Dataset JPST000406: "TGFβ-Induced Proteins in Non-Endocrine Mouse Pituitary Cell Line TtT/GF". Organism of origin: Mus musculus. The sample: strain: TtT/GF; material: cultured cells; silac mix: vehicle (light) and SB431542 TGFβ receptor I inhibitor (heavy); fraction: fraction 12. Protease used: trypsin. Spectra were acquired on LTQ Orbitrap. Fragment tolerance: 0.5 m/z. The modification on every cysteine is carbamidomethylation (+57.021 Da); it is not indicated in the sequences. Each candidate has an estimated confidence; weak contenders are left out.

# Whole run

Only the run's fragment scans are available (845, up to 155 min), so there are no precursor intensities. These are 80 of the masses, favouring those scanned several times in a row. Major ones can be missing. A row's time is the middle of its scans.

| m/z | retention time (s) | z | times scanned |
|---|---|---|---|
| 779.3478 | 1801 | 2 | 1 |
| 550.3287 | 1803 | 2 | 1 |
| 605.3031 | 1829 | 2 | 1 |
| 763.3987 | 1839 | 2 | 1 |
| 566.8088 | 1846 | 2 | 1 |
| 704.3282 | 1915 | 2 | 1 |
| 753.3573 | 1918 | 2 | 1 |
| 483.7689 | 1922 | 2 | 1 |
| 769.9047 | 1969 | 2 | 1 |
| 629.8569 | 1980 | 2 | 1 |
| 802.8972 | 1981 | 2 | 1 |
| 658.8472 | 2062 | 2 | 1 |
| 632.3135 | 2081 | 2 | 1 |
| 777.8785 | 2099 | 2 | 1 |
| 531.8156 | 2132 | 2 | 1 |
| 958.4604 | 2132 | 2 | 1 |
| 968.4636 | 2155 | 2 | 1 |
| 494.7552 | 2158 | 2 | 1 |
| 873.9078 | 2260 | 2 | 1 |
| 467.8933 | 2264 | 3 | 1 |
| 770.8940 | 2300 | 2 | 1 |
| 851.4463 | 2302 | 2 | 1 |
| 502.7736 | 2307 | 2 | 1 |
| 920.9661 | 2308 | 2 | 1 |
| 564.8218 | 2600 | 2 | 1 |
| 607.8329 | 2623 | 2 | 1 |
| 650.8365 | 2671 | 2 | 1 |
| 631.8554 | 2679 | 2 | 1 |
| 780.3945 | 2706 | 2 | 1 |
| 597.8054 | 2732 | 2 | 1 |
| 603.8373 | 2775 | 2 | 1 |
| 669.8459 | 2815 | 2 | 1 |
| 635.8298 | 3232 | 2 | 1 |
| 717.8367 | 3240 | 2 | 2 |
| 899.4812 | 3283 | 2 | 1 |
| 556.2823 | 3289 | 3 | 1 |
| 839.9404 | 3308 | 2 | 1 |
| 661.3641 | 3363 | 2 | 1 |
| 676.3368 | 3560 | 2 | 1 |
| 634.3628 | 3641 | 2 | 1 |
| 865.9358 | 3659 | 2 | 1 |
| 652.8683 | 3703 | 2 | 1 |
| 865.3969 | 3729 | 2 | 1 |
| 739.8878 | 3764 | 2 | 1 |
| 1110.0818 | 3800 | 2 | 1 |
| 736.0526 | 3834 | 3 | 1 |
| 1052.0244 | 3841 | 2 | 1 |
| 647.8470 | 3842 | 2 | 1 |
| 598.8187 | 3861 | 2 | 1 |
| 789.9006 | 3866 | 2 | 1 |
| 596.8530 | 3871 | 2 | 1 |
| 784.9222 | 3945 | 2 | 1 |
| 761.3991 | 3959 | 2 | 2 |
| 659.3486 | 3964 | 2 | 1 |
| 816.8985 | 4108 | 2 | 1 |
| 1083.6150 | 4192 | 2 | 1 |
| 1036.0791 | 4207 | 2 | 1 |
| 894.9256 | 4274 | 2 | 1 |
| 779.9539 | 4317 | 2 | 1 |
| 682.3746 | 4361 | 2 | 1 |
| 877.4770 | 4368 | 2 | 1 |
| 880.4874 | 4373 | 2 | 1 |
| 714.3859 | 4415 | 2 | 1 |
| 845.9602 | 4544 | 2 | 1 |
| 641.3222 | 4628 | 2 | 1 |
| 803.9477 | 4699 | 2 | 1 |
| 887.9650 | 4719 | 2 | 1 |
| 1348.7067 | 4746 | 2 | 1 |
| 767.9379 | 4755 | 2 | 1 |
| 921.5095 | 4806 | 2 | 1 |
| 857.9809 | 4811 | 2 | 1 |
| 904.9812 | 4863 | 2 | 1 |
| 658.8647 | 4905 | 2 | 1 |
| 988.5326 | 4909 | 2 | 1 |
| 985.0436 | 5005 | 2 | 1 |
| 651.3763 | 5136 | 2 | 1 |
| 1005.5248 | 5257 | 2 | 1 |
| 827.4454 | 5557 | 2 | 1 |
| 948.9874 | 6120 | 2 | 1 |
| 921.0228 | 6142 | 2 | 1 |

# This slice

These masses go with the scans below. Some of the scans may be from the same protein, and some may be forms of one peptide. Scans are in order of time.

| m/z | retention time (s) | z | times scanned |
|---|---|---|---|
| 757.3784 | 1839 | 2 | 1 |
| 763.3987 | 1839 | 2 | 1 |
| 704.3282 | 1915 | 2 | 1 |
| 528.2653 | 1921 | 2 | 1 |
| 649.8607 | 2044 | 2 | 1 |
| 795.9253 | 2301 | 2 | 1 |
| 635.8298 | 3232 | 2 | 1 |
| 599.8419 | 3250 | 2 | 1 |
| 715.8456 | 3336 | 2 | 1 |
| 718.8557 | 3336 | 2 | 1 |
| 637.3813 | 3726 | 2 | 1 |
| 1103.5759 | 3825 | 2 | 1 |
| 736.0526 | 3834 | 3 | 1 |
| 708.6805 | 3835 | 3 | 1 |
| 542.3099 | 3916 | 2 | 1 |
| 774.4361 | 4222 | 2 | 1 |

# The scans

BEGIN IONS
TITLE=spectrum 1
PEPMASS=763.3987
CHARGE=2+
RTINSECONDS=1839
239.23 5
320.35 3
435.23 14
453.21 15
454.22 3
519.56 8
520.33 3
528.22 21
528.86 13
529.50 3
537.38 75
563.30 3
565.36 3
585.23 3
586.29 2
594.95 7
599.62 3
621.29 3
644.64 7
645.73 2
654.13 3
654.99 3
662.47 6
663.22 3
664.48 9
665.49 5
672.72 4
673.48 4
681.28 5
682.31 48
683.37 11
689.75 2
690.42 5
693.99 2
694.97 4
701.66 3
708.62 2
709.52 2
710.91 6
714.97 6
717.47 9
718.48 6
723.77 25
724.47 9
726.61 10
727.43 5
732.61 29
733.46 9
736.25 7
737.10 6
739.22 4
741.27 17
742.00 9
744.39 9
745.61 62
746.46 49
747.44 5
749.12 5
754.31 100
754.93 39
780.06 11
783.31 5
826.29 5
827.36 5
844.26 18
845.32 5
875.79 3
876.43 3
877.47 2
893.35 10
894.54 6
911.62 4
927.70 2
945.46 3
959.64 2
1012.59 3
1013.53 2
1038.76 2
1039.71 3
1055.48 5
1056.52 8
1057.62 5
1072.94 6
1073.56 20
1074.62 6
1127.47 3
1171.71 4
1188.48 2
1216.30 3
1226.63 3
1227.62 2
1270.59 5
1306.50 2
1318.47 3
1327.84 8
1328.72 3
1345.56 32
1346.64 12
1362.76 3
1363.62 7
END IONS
Sequence: HTVDQTR(+6.02)PGAFER(+6.02)
Match probability: 0.99
Not ruled out: nothing close
Source protein: Prolow-density lipoprotein receptor-related protein 1 (Lrp1, Q91ZX7)
Marked peaks:
  528.22 y(4)
  585.23 y(5)
  682.31 y(6)
  945.46 y(8)
  1073.56 y(9)
  537.38 y(9)++
  453.21 b(4)
  1345.56 b(12)
  1055.48 y(9)-H2O
  1056.52 y(9)-NH3
  1270.59 y(11)-NH3
  435.23 b(4)-H2O
  563.30 b(5)-H2O
  844.26 b(7) or y(7)
  754.31 precursor-H2O++
  454.22 b(4) iso1
  683.37 y(6) iso1
  1057.62 y(9)-NH3 iso1
  1074.62 y(9) iso1
  1346.64 b(12) iso1

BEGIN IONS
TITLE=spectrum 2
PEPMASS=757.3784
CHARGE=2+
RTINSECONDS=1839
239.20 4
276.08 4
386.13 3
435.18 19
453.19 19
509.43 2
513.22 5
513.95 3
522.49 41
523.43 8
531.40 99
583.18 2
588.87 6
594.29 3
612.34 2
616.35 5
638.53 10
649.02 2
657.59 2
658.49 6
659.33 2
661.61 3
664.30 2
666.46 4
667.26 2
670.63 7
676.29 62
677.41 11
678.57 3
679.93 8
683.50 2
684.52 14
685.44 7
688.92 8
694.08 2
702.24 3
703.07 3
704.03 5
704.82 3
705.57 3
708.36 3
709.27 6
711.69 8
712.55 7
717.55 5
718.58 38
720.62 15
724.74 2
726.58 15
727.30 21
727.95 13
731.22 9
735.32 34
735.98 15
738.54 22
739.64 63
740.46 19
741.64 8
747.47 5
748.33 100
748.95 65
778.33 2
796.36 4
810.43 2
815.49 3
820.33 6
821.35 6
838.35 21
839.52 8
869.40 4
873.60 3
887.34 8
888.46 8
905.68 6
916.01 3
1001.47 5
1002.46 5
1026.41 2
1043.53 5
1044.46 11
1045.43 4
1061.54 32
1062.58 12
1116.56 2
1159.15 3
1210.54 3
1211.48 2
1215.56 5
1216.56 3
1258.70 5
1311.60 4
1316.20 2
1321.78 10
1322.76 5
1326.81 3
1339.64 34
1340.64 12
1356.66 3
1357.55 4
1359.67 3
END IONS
Compared with scan 1, this peptide measures about 12.04 Da lighter. Recurring here: that scan's b(4). Shifted by that mass, divided by the ion's charge: scan 1's y(9) to 1061.54, y(9)++ to 531.40.
Sequence: HTVDQTRPGAFER
Match probability: 0.99
Not ruled out: nothing close
Source protein: Prolow-density lipoprotein receptor-related protein 1 (Lrp1, Q91ZX7)
Marked peaks:
  676.29 y(6)
  1061.54 y(9)
  531.40 y(9)++
  638.53 y(11)++
  688.92 y(12)++
  239.20 b(2)
  453.19 b(4)
  838.35 b(7)
  1210.54 b(11)
  1339.64 b(12)
  815.49 y(7)-NH3
  1043.53 y(9)-H2O
  1044.46 y(9)-NH3
  1258.70 y(11)-NH3
  1359.67 y(12)-NH3
  679.93 y(12)-H2O++
  435.18 b(4)-H2O
  664.30 b(6)-H2O
  820.33 b(7)-H2O
  810.43 a(7)
  1311.60 a(12)
  522.49 y(9)-H2O++ or y(4)
  748.33 precursor-H2O++
  677.41 y(6) iso1
  839.52 b(7) iso1
  1062.58 y(9) iso1
  1211.48 b(11) iso1
  1340.64 b(12) iso1

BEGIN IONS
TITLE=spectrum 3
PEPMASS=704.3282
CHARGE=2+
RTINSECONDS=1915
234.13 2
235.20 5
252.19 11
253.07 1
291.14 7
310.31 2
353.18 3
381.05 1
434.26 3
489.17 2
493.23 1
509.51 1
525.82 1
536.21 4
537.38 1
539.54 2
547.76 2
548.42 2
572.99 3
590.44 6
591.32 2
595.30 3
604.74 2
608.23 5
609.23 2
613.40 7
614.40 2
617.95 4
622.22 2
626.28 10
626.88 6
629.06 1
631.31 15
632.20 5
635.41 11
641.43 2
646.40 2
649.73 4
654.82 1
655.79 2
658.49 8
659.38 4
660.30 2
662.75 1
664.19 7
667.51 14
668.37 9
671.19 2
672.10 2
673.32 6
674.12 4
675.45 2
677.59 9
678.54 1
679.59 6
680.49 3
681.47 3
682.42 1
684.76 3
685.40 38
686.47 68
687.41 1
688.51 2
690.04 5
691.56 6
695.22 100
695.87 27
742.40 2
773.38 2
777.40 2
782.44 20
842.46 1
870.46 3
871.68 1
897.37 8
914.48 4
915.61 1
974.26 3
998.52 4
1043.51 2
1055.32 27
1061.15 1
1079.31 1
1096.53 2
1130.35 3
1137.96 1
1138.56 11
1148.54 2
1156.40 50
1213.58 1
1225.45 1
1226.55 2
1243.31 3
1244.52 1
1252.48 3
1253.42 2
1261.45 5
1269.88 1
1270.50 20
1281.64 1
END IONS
Sequence: HNTGTDFSNSSIK
Match probability: 0.99
Not ruled out: nothing close
Source protein: Deubiquitinating protein VCPIP1 (Vcpip1, Q8CDG3)
Marked peaks:
  434.26 y(4)
  635.41 y(6)
  782.44 y(7)
  897.37 y(8)
  998.52 y(9)
  1055.32 y(10)
  1156.40 y(11)
  1270.50 y(12)
  252.19 b(2)
  353.18 b(3)
  626.28 b(6)
  773.38 b(7)
  974.26 b(9)
  1261.45 b(12)
  631.31 b(12)++
  1138.56 y(11)-H2O
  1252.48 y(12)-H2O
  235.20 b(2)-NH3
  608.23 b(6)-H2O
  1043.51 b(10)-H2O
  1130.35 b(11)-H2O
  695.22 precursor-H2O++
  1253.42 y(12)-H2O iso1

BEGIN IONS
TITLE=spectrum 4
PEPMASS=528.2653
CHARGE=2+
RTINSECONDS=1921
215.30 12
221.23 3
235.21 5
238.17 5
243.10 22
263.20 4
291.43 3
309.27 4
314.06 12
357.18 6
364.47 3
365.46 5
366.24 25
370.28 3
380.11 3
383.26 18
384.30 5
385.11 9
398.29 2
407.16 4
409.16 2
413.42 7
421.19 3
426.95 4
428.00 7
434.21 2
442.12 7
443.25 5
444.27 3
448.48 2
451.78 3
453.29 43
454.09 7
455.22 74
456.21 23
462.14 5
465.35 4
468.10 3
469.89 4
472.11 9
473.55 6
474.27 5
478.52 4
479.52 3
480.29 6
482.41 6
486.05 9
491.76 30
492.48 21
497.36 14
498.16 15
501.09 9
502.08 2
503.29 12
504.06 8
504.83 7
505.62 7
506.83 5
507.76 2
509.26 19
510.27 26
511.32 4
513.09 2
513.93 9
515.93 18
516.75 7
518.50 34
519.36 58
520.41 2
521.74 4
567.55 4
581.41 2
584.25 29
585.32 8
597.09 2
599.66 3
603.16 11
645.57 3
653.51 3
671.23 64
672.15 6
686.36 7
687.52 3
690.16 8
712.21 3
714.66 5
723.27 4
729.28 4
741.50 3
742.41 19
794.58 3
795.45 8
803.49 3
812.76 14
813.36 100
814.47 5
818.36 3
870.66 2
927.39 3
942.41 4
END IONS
Sequence: IEAASMSGAGR(+6.02)
Match probability: 0.99
Not ruled out: nothing close
Source protein: Prolow-density lipoprotein receptor-related protein 1 (Lrp1, Q91ZX7)
Marked peaks:
  238.17 y(2)
  309.27 y(3)
  366.24 y(4)
  453.29 y(5)
  584.25 y(6)
  671.23 y(7)
  742.41 y(8)
  813.36 y(9)
  942.41 y(10)
  243.10 b(2)
  314.06 b(3)
  385.11 b(4)
  472.11 b(5)
  603.16 b(6)
  818.36 b(9)
  795.45 y(9)-H2O
  729.28 b(8)-H2O
  215.30 a(2)
  357.18 a(4)
  519.36 precursor-H2O++
  814.47 y(9) iso1

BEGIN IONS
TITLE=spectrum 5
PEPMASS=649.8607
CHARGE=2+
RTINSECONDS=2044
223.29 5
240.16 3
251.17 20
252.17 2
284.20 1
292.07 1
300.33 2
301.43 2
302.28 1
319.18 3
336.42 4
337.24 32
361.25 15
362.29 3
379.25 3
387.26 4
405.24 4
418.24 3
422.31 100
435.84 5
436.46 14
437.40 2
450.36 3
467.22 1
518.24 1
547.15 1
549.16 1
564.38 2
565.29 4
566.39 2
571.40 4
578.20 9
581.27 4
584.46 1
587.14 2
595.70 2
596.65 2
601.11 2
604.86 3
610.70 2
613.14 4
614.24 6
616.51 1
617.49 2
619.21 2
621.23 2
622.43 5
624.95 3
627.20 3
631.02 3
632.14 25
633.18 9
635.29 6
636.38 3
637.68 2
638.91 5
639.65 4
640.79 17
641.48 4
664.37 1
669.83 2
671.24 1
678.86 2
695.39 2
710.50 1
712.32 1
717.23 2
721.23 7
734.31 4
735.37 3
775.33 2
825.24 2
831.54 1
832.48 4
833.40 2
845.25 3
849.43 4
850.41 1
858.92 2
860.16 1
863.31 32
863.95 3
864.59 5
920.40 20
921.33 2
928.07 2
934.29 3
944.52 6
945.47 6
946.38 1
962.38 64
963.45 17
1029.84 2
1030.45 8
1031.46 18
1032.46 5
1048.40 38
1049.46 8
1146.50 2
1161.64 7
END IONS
Sequence: HLQAQGVEVPSK(+6.02)
Match probability: 0.99
Not ruled out: nothing close
Source protein: Eukaryotic translation initiation factor 5B (Eif5b, Q05D44)
Marked peaks:
  240.16 y(2)
  337.24 y(3)
  436.46 y(4)
  565.29 y(5)
  721.23 y(7)
  849.43 y(8)
  920.40 y(9)
  1048.40 y(10)
  1161.64 y(11)
  251.17 b(2)
  379.25 b(3)
  578.20 b(5)
  635.29 b(6)
  734.31 b(7)
  863.31 b(8)
  962.38 b(9)
  1146.50 b(11)
  319.18 y(3)-H2O
  418.24 y(4)-H2O
  1030.45 y(10)-H2O
  845.25 b(8)-H2O
  944.52 b(9)-H2O
  945.47 b(9)-NH3
  361.25 b(3)-H2O or y(7)++
  1031.46 y(10)-NH3 or a(10)
  640.79 precursor-H2O++
  437.40 y(4) iso1
  566.39 y(5) iso1
  636.38 b(6) iso1
  735.37 b(7) iso1
  850.41 y(8) iso1
  921.33 y(9) iso1
  946.38 b(9)-NH3 iso1
  963.45 b(9) iso1
  1049.46 y(10) iso1

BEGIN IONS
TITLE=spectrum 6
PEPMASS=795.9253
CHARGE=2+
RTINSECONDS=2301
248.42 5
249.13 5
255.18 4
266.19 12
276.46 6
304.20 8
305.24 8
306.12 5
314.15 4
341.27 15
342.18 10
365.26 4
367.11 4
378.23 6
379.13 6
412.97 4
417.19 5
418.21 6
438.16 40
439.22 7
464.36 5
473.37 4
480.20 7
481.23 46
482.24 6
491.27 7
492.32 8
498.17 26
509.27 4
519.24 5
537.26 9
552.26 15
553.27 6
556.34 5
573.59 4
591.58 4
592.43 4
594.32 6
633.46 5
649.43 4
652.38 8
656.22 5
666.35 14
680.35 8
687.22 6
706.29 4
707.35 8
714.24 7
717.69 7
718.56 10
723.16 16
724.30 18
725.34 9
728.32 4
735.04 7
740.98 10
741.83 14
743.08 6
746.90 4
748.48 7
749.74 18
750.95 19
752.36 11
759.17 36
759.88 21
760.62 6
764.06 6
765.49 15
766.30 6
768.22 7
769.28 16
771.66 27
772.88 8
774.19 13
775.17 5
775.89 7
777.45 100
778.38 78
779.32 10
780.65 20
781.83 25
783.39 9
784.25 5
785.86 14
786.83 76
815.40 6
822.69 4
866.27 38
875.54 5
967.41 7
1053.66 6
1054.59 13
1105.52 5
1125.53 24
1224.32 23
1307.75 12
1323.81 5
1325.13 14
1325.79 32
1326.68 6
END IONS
Sequence: HQTVASTPLTSVTDK(+6.02)
Match probability: 0.99
Not ruled out: nothing close
Source protein: Anillin (Anln, Q8K298)
Marked peaks:
  656.22 y(6)
  769.28 y(7)
  866.27 y(8)
  967.41 y(9)
  1054.59 y(10)
  1125.53 y(11)
  1224.32 y(12)
  1325.79 y(13)
  266.19 b(2)
  367.11 b(3)
  752.36 y(7)-NH3
  707.35 b(7)-H2O
  1105.52 b(11)-H2O
  438.16 a(4)
  509.27 a(5)
  537.26 b(5) or y(5)-H2O
  786.83 precursor-H2O++
  1326.68 y(13) iso1

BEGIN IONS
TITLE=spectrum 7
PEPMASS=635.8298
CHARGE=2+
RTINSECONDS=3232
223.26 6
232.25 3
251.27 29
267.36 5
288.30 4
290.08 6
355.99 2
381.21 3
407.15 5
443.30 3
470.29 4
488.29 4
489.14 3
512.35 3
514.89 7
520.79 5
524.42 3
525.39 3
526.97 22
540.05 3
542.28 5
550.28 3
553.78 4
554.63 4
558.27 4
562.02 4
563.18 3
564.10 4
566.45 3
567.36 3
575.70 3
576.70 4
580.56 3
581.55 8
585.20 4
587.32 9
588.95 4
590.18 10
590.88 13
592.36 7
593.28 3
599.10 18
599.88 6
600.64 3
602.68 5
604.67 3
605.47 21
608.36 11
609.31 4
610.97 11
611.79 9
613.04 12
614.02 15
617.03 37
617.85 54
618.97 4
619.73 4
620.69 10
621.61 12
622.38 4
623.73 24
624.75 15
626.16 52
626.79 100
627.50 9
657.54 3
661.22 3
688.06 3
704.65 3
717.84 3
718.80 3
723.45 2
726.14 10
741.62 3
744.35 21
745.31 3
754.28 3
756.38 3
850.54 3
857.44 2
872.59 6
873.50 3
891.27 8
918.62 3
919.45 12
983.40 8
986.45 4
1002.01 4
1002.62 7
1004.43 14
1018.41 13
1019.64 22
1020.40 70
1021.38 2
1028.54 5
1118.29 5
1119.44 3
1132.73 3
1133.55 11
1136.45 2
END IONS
Sequence: HLTYNDFINK(+6.02)
Match probability: 0.99
Not ruled out: nothing close
Source protein: DNA topoisomerase 2-beta (Top2b, Q64511)
Marked peaks:
  756.38 y(6)
  919.45 y(7)
  1020.40 y(8)
  1133.55 y(9)
  251.27 b(2)
  744.35 b(6)
  891.27 b(7)
  1004.43 b(8)
  726.14 b(6)-H2O
  986.45 b(8)-H2O
  223.26 a(2)
  626.79 precursor-H2O++
  745.31 b(6) iso1
  1021.38 y(8) iso1

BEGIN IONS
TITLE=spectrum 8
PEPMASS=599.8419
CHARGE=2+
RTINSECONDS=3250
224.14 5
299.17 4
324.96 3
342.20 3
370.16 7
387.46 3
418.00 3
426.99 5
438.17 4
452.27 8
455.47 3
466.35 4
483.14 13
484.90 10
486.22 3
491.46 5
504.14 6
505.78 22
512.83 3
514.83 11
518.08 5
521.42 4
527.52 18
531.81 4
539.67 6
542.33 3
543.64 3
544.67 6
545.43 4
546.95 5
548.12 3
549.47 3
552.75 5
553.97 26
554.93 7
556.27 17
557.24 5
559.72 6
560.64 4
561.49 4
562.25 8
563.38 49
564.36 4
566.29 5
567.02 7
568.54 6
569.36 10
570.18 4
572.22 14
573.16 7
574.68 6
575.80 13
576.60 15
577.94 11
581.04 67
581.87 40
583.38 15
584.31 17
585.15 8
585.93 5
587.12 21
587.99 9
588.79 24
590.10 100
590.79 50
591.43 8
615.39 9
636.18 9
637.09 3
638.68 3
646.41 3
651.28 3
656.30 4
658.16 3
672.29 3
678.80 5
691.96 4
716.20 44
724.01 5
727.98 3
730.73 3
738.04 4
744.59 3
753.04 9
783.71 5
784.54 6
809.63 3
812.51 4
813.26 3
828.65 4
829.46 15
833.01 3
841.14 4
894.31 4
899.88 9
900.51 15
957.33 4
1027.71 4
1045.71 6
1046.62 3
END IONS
Sequence: LGQALTEVYAK(+6.02)
Match probability: 0.99
Not ruled out: nothing close
Source protein: Vigilin (Hdlbp, Q8VDJ3)
Marked peaks:
  224.14 y(2)
  486.22 y(4)
  615.39 y(5)
  716.20 y(6)
  829.46 y(7)
  900.51 y(8)
  514.83 y(9)++
  299.17 b(3)
  483.14 b(5)
  584.31 b(6)
  505.78 y(9)-H2O++
  566.29 b(6)-H2O
  342.20 a(4)
  556.27 a(6)
  590.79 precursor-H2O++
  585.15 b(6) iso1

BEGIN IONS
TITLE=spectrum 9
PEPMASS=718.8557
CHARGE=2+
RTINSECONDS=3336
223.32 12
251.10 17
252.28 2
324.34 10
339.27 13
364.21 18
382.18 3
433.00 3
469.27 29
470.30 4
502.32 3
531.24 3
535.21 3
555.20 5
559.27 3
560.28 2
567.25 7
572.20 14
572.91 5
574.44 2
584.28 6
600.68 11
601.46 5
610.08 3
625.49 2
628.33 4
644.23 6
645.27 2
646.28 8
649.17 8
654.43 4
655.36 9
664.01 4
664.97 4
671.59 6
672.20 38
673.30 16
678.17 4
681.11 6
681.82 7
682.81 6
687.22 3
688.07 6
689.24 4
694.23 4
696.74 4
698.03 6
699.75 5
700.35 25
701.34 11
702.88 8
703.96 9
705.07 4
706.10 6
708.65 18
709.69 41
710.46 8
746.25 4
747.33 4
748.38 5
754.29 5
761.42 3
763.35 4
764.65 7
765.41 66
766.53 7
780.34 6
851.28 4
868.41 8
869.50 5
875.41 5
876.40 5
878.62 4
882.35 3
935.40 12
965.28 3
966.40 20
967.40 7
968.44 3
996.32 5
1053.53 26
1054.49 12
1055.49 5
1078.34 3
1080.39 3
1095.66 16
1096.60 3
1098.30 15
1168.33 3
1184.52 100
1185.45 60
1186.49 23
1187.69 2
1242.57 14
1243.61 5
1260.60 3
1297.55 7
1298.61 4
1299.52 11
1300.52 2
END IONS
Sequence: HGFCGIPITDTGR(+6.02)
Match probability: 0.99
Not ruled out: nothing close
Source protein: Inosine-5'-monophosphate dehydrogenase 2 (Impdh2, P24547)
Marked peaks:
  339.27 y(3)
  555.20 y(5)
  765.41 y(7)
  935.40 y(9)
  1095.66 y(10)
  1242.57 y(11)
  1299.52 y(12)
  559.27 b(5)
  672.20 b(6)
  882.35 b(8)
  1098.30 b(10)
  748.38 y(7)-NH3
  1080.39 b(10)-H2O
  531.24 a(5)
  709.69 precursor-H2O++
  673.30 b(6) iso1
  766.53 y(7) iso1
  1096.60 y(10) iso1
  1243.61 y(11) iso1
  1300.52 y(12) iso1

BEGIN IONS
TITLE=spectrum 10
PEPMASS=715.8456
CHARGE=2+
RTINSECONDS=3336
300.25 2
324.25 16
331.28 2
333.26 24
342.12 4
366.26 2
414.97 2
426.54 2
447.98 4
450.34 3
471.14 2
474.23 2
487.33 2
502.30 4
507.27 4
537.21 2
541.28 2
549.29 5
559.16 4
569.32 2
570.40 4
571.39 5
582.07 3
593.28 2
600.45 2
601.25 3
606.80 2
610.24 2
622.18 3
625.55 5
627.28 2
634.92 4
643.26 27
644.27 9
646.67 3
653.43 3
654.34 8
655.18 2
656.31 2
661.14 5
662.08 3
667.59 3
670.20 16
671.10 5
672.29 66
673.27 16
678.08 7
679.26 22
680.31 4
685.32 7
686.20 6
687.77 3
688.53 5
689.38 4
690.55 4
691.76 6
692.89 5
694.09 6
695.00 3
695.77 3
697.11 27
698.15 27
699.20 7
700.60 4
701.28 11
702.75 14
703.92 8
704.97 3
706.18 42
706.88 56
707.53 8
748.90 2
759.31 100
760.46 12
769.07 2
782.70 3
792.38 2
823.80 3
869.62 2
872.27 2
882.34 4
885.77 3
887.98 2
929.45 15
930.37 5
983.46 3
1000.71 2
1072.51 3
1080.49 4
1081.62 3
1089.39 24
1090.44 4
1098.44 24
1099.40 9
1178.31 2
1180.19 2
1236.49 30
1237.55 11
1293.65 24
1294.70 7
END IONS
Against scan 9, this peptide measures about 6.02 Da lighter. The peaks in common include that scan's b(5), b(6), b(8) and b(10). Shifted by that mass: scan 9's y(3) to 333.26, y(5) to 549.29, y(7) to 759.31, y(9) to 929.45, y(10) to 1089.39.
Sequence: HGFCGIPITDTGR
Match probability: 0.99
Not ruled out: nothing close
Source protein: Inosine-5'-monophosphate dehydrogenase 2 (Impdh2, P24547)
Marked peaks:
  333.26 y(3)
  549.29 y(5)
  759.31 y(7)
  929.45 y(9)
  1089.39 y(10)
  1236.49 y(11)
  1293.65 y(12)
  342.12 b(3)
  502.30 b(4)
  559.16 b(5)
  672.29 b(6)
  882.34 b(8)
  983.46 b(9)
  1098.44 b(10)
  1072.51 y(10)-NH3
  324.25 b(3)-H2O
  541.28 b(5)-H2O
  654.34 b(6)-H2O
  1080.49 b(10)-H2O
  706.88 precursor-H2O++
  655.18 b(6)-H2O iso1
  673.27 b(6) iso1
  760.46 y(7) iso1
  930.37 y(9) iso1
  1081.62 b(10)-H2O iso1
  1090.44 y(10) iso1
  1099.40 b(10) iso1
  1237.55 y(11) iso1
  1294.70 y(12) iso1

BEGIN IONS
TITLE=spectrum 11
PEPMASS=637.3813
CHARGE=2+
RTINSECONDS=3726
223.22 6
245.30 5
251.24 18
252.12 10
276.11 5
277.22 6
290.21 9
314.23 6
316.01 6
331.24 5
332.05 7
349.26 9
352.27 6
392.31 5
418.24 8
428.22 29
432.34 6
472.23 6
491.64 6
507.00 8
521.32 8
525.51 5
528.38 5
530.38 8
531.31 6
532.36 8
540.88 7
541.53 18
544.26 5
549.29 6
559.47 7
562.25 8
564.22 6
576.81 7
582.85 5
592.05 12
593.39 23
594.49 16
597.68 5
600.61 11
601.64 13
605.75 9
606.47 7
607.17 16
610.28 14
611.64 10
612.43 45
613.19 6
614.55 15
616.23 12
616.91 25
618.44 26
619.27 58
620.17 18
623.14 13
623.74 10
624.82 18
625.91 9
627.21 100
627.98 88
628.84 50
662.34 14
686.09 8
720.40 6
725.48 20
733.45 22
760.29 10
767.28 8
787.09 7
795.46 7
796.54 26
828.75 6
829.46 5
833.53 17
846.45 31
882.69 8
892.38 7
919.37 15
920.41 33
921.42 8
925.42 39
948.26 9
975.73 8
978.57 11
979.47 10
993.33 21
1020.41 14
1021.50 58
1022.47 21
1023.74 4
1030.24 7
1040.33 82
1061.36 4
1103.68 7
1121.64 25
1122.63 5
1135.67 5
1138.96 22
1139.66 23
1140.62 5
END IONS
Sequence: K(+6.02)VDEAIALFQK(+6.02)
Match probability: 0.99
Not ruled out: nothing close
Source protein: Valine--tRNA ligase (Vars1, Q9Z1Q9)
Marked peaks:
  428.22 y(3)
  612.43 y(5)
  725.48 y(6)
  796.54 y(7)
  925.42 y(8)
  1139.66 y(10)
  349.26 b(3)
  549.29 b(5)
  662.34 b(6)
  733.45 b(7)
  846.45 b(8)
  1121.64 b(10)
  331.24 b(3)-H2O
  532.36 b(5)-NH3
  829.46 b(8)-NH3
  1103.68 b(10)-H2O
  1140.62 y(10) iso1

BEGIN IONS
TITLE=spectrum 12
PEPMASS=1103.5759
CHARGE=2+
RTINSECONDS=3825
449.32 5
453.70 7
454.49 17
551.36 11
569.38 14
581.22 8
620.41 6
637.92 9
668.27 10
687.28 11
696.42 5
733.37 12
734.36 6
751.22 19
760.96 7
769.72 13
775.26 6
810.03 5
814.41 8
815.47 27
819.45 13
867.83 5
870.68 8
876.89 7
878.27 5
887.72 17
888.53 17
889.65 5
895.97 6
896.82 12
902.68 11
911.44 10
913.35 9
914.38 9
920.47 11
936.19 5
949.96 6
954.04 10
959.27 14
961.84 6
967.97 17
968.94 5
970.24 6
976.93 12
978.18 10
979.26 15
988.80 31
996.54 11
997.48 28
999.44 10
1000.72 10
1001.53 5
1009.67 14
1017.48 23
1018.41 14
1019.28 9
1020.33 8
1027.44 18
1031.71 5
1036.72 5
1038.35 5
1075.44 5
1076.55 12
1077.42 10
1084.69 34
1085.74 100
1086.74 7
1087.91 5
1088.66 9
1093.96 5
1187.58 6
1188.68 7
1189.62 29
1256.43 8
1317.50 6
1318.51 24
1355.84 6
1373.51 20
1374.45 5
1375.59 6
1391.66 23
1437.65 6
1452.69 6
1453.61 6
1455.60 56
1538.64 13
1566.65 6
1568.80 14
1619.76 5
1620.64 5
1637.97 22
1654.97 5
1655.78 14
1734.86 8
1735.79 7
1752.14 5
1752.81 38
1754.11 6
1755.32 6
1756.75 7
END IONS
Sequence: LVSNHSLHETSSVFVDSLTK(+6.02)
Match probability: 0.99
Not ruled out: nothing close
Source protein: Filamin-A (Flna, Q8BTM8)
Marked peaks:
  454.49 y(4)
  569.38 y(5)
  668.27 y(6)
  815.47 y(7)
  1088.66 y(10)
  1189.62 y(11)
  1318.51 y(12)
  1455.60 y(13)
  1568.80 y(14)
  1655.78 y(15)
  954.04 y(17)++
  997.48 y(18)++
  551.36 b(5)
  751.22 b(7)
  888.53 b(8)
  1017.48 b(9)
  1391.66 b(13)
  1538.64 b(14)
  1752.81 b(16)
  920.47 b(17)++
  1437.65 y(13)-H2O
  988.80 y(18)-H2O++
  620.41 b(6)-H2O
  733.37 b(7)-H2O
  999.44 b(9)-H2O
  1187.58 b(11)-H2O
  1188.68 b(11)-NH3
  1373.51 b(13)-H2O
  1619.76 b(15)-H2O
  1620.64 b(15)-NH3
  1734.86 b(16)-H2O
  819.45 b(15)++ or y(15)-H2O++
  1637.97 b(15) or y(15)-H2O
  889.65 b(8) iso1
  1018.41 b(9) iso1
  1374.45 b(13)-H2O iso1

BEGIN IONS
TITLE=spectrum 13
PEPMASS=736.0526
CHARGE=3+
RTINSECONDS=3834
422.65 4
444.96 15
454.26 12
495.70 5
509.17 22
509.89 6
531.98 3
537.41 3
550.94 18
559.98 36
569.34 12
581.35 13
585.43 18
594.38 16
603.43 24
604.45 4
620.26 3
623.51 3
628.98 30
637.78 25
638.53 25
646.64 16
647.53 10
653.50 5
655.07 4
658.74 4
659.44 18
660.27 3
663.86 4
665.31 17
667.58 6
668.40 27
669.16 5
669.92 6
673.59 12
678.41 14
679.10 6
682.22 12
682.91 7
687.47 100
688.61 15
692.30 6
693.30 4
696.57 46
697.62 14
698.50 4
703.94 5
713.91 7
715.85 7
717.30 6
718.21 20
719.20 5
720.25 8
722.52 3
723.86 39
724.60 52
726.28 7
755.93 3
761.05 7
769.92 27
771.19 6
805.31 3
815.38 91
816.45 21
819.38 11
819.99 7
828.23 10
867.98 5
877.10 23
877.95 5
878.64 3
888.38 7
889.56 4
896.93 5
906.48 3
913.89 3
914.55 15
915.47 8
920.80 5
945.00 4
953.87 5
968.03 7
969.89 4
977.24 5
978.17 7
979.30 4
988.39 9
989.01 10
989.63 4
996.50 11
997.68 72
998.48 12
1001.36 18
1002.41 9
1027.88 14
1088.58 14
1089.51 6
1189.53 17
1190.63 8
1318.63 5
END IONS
The same neutral mass as scan 12, at another charge and at about the same time. The peaks in common include scan 12's y(5), y(6), y(7), y(10), y(11), y(12), y(17)++ and y(18)++.
Sequence: LVSNHSLHETSSVFVDSLTK(+6.02)
Match probability: 0.99
Not ruled out: nothing close
Source protein: Filamin-A (Flna, Q8BTM8)
Marked peaks:
  454.26 y(4)
  569.34 y(5)
  668.40 y(6)
  815.38 y(7)
  914.55 y(8)
  1001.36 y(9)
  1088.58 y(10)
  1189.53 y(11)
  1318.63 y(12)
  828.23 y(15)++
  896.93 y(16)++
  953.87 y(17)++
  997.68 y(18)++
  888.38 b(8)
  444.96 b(8)++
  509.17 b(9)++
  559.98 b(10)++
  603.43 b(11)++
  646.64 b(12)++
  696.57 b(13)++
  769.92 b(14)++
  877.10 b(16)++
  1027.88 b(19)++
  620.26 b(6)-H2O
  594.38 b(11)-H2O++
  637.78 b(12)-H2O++
  687.47 b(13)-H2O++
  819.38 b(15)++ or y(15)-H2O++
  816.45 y(7) iso1
  889.56 b(8) iso1
  915.47 y(8) iso1
  1002.41 y(9) iso1
  1089.51 y(10) iso1
  1190.63 y(11) iso1

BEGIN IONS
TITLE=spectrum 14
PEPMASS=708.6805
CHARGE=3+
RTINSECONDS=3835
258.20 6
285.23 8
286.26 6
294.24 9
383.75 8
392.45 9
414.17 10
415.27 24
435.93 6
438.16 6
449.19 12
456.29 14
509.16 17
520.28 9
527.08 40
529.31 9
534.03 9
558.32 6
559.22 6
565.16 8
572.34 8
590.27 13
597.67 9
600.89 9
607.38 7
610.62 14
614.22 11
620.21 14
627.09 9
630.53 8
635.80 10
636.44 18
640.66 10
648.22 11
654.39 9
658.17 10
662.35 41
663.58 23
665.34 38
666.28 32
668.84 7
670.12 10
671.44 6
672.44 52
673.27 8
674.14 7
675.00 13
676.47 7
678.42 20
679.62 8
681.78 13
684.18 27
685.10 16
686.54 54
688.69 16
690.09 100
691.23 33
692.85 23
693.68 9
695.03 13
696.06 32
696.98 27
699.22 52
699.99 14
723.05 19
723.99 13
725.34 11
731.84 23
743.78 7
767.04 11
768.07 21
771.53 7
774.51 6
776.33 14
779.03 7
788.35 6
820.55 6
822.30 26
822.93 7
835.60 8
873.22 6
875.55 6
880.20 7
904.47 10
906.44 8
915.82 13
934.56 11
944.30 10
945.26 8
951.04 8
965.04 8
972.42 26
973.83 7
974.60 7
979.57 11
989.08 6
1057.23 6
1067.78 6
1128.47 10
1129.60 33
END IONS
Sequence: HTTSYPPLCYQNPEAALR(+6.02)
Match probability: 0.99
Not ruled out: nothing close
Source protein: Liver carboxylesterase 1 (Ces1, Q8VCC2)
Marked peaks:
  294.24 y(2)
  662.35 y(6)
  776.33 y(7)
  904.47 y(8)
  614.22 y(10)++
  768.07 y(13)++
  590.27 b(5)
  449.19 b(8)++
  529.31 b(9)++
  675.00 b(11)++
  731.84 b(12)++
  915.82 b(16)++
  972.42 b(17)++
  572.34 b(5)-H2O

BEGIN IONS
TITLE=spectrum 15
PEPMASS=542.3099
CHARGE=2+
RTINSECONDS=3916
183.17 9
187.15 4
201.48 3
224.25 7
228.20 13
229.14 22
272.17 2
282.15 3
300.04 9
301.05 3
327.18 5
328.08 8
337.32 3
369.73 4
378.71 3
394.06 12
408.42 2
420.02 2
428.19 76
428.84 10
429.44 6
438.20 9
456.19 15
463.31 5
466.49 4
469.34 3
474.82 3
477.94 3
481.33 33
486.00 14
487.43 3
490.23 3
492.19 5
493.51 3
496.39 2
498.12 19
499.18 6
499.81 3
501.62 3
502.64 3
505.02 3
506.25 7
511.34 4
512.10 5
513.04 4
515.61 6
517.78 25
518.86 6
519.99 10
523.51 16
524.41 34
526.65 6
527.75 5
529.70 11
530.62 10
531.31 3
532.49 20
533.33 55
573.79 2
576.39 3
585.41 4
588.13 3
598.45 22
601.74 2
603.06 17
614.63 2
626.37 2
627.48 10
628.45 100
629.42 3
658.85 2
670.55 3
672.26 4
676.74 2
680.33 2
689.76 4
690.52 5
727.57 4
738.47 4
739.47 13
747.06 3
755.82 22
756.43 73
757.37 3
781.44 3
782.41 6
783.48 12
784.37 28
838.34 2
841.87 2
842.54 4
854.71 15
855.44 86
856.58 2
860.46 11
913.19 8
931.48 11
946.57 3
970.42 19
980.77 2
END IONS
Sequence: LDVQFSGLAK(+6.02)
Match probability: 0.99
Not ruled out: nothing close
Source protein: Filamin-A (Flna, Q8BTM8)
Marked peaks:
  224.25 y(2)
  337.32 y(3)
  481.33 y(5)
  628.45 y(6)
  756.43 y(7)
  855.44 y(8)
  970.42 y(9)
  486.00 y(9)++
  229.14 b(2)
  328.08 b(3)
  456.19 b(4)
  860.46 b(8)
  931.48 b(9)
  463.31 y(5)-H2O
  738.47 y(7)-H2O
  438.20 b(4)-H2O
  672.26 b(6)-H2O
  300.04 a(3)
  428.19 y(8)++ or a(4)
  533.33 precursor-H2O++
  629.42 y(6) iso1
  757.37 y(7) iso1
  856.58 y(8) iso1

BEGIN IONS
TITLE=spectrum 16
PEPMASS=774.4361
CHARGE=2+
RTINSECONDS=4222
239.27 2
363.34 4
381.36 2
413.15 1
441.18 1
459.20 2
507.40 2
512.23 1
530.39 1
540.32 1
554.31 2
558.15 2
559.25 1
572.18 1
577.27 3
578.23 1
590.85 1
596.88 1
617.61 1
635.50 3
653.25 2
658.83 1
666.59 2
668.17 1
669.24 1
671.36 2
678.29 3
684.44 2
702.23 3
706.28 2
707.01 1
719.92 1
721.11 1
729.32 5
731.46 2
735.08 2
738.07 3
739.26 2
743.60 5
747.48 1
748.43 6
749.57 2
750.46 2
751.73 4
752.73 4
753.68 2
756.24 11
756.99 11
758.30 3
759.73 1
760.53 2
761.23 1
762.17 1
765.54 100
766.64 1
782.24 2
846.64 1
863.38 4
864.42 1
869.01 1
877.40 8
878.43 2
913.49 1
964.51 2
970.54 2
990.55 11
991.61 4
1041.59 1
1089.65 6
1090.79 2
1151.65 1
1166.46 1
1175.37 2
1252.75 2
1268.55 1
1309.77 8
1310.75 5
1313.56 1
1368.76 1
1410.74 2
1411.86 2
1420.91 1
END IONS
Sequence: HTGYVIELQNIVR(+6.02)
Match probability: 0.99
Not ruled out: nothing close
Source protein: Glutamine--tRNA ligase (Qars1, Q8BML9)
Marked peaks:
  507.40 y(4)
  635.50 y(5)
  748.43 y(6)
  877.40 y(7)
  990.55 y(8)
  1089.65 y(9)
  1309.77 y(11)
  558.15 b(5)
  765.54 precursor-H2O++
  749.57 y(6) iso1
  878.43 y(7) iso1
  991.61 y(8) iso1
  1090.79 y(9) iso1
  1310.75 y(11) iso1

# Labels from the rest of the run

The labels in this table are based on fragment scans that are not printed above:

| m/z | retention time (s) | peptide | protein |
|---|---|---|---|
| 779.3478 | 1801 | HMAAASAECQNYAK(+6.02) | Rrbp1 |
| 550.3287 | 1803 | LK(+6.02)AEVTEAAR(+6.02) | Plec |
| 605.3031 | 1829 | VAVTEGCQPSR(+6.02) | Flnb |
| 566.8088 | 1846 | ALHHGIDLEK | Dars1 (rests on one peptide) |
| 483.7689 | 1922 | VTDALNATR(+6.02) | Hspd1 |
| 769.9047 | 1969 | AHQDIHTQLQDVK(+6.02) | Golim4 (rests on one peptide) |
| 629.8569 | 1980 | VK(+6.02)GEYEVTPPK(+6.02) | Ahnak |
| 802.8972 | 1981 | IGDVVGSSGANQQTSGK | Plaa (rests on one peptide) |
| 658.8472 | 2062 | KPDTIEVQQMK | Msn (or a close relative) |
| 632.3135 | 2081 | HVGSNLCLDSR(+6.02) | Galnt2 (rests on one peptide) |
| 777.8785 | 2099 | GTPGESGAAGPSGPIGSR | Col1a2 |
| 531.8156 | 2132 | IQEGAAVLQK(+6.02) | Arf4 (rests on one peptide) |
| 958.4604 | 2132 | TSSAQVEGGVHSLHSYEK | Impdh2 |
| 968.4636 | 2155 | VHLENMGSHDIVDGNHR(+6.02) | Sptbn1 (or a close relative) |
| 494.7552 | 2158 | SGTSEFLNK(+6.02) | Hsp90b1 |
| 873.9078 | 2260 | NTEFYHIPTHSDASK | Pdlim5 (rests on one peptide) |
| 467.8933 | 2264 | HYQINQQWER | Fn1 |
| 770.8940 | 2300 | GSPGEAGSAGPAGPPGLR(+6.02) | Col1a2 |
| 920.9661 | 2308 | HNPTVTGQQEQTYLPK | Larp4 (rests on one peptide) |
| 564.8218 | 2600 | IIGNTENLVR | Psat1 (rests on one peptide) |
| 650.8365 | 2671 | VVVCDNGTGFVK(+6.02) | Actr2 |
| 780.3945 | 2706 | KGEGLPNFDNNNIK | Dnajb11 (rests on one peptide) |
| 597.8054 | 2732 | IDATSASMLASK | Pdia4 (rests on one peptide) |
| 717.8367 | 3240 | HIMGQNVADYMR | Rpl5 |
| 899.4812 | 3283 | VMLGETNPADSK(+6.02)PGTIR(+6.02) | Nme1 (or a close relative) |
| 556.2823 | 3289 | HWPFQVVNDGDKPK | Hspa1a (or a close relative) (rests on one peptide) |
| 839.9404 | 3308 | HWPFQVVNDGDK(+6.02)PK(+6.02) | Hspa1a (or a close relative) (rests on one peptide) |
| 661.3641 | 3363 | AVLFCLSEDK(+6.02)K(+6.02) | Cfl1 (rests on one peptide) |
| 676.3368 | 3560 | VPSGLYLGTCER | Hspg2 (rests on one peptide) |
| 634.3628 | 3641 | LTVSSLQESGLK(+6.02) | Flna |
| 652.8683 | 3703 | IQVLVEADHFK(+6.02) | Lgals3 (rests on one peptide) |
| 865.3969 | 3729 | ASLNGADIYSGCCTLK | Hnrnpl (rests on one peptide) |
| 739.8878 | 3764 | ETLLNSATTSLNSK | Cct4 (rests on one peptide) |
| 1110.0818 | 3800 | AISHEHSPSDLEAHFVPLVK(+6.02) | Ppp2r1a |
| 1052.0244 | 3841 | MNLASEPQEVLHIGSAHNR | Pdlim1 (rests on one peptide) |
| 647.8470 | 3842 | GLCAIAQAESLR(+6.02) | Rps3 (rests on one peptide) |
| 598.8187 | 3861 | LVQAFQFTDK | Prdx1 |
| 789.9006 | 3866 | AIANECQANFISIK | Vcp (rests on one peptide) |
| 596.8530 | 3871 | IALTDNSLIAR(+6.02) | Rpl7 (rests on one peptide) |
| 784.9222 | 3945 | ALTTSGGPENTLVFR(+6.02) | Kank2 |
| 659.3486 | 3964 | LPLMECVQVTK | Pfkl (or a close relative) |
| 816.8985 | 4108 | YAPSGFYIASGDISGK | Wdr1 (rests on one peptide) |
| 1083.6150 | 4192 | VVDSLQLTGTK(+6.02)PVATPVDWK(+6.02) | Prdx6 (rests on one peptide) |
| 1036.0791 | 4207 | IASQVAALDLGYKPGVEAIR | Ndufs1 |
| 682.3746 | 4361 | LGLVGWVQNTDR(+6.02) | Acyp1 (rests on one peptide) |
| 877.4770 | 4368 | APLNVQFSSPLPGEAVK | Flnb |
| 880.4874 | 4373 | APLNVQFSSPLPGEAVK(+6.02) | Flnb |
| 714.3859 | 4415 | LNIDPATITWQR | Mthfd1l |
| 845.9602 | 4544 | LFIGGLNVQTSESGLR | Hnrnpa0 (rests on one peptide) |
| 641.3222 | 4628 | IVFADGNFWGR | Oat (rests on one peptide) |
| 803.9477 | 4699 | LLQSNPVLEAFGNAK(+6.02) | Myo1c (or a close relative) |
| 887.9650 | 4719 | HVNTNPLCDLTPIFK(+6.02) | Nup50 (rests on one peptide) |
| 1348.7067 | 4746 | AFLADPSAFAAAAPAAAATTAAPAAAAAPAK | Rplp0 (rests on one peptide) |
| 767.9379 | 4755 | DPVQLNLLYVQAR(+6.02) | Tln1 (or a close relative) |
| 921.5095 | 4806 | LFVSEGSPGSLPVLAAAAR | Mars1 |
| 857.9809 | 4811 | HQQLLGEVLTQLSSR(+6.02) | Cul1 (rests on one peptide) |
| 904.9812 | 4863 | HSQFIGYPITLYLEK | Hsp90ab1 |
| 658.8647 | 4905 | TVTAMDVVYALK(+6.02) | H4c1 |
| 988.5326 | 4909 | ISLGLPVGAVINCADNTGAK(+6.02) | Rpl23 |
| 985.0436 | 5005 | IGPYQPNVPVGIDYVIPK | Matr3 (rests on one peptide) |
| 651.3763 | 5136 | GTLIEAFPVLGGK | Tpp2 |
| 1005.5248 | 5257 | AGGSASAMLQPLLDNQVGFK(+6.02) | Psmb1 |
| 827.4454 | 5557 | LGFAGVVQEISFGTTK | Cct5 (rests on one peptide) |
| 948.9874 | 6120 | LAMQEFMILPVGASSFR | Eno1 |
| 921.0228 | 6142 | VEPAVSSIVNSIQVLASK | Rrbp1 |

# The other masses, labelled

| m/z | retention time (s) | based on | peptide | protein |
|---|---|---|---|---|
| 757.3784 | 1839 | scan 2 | HTVDQTRPGAFER | Lrp1 |
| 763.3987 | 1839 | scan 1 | HTVDQTR(+6.02)PGAFER(+6.02) | Lrp1 |
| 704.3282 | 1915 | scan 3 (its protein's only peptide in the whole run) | HNTGTDFSNSSIK | Vcpip1 (rests on one peptide) |
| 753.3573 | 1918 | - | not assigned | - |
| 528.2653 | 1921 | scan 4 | IEAASMSGAGR(+6.02) | Lrp1 |
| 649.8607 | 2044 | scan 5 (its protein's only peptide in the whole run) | HLQAQGVEVPSK(+6.02) | Eif5b (rests on one peptide) |
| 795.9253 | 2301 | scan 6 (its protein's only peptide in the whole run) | HQTVASTPLTSVTDK(+6.02) | Anln (rests on one peptide) |
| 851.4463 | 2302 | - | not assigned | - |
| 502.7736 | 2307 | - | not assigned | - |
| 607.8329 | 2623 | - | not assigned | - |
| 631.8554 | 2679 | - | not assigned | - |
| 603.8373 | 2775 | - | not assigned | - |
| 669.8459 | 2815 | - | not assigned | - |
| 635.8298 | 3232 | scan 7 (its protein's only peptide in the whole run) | HLTYNDFINK(+6.02) | Top2b (rests on one peptide) |
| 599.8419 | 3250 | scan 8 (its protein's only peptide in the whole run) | LGQALTEVYAK(+6.02) | Hdlbp (rests on one peptide) |
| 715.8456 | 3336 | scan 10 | HGFCGIPITDTGR | Impdh2 |
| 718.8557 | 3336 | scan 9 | HGFCGIPITDTGR(+6.02) | Impdh2 |
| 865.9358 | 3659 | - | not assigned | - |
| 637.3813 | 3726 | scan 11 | K(+6.02)VDEAIALFQK(+6.02) | Vars1 |
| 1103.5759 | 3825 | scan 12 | LVSNHSLHETSSVFVDSLTK(+6.02) | Flna |
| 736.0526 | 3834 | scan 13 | LVSNHSLHETSSVFVDSLTK(+6.02) | Flna |
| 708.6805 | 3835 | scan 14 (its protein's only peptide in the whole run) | HTTSYPPLCYQNPEAALR(+6.02) | Ces1 (rests on one peptide) |
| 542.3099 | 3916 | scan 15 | LDVQFSGLAK(+6.02) | Flna |
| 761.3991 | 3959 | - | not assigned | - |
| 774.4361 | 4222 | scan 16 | HTGYVIELQNIVR(+6.02) | Qars1 |
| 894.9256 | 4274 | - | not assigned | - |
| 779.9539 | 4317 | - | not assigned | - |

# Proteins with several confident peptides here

- Scans 1, 2 and 4: 2 peptides of Prolow-density lipoprotein receptor-related protein 1 (Lrp1, Q91ZX7). These scans cover residues 1414-1424 and 2311-2323 of its 4545 residues.
- Scans 12, 13 and 15: 2 peptides of Filamin-A (Flna, Q8BTM8). These scans cover residues 907-916 and 2521-2540 of its 2647 residues.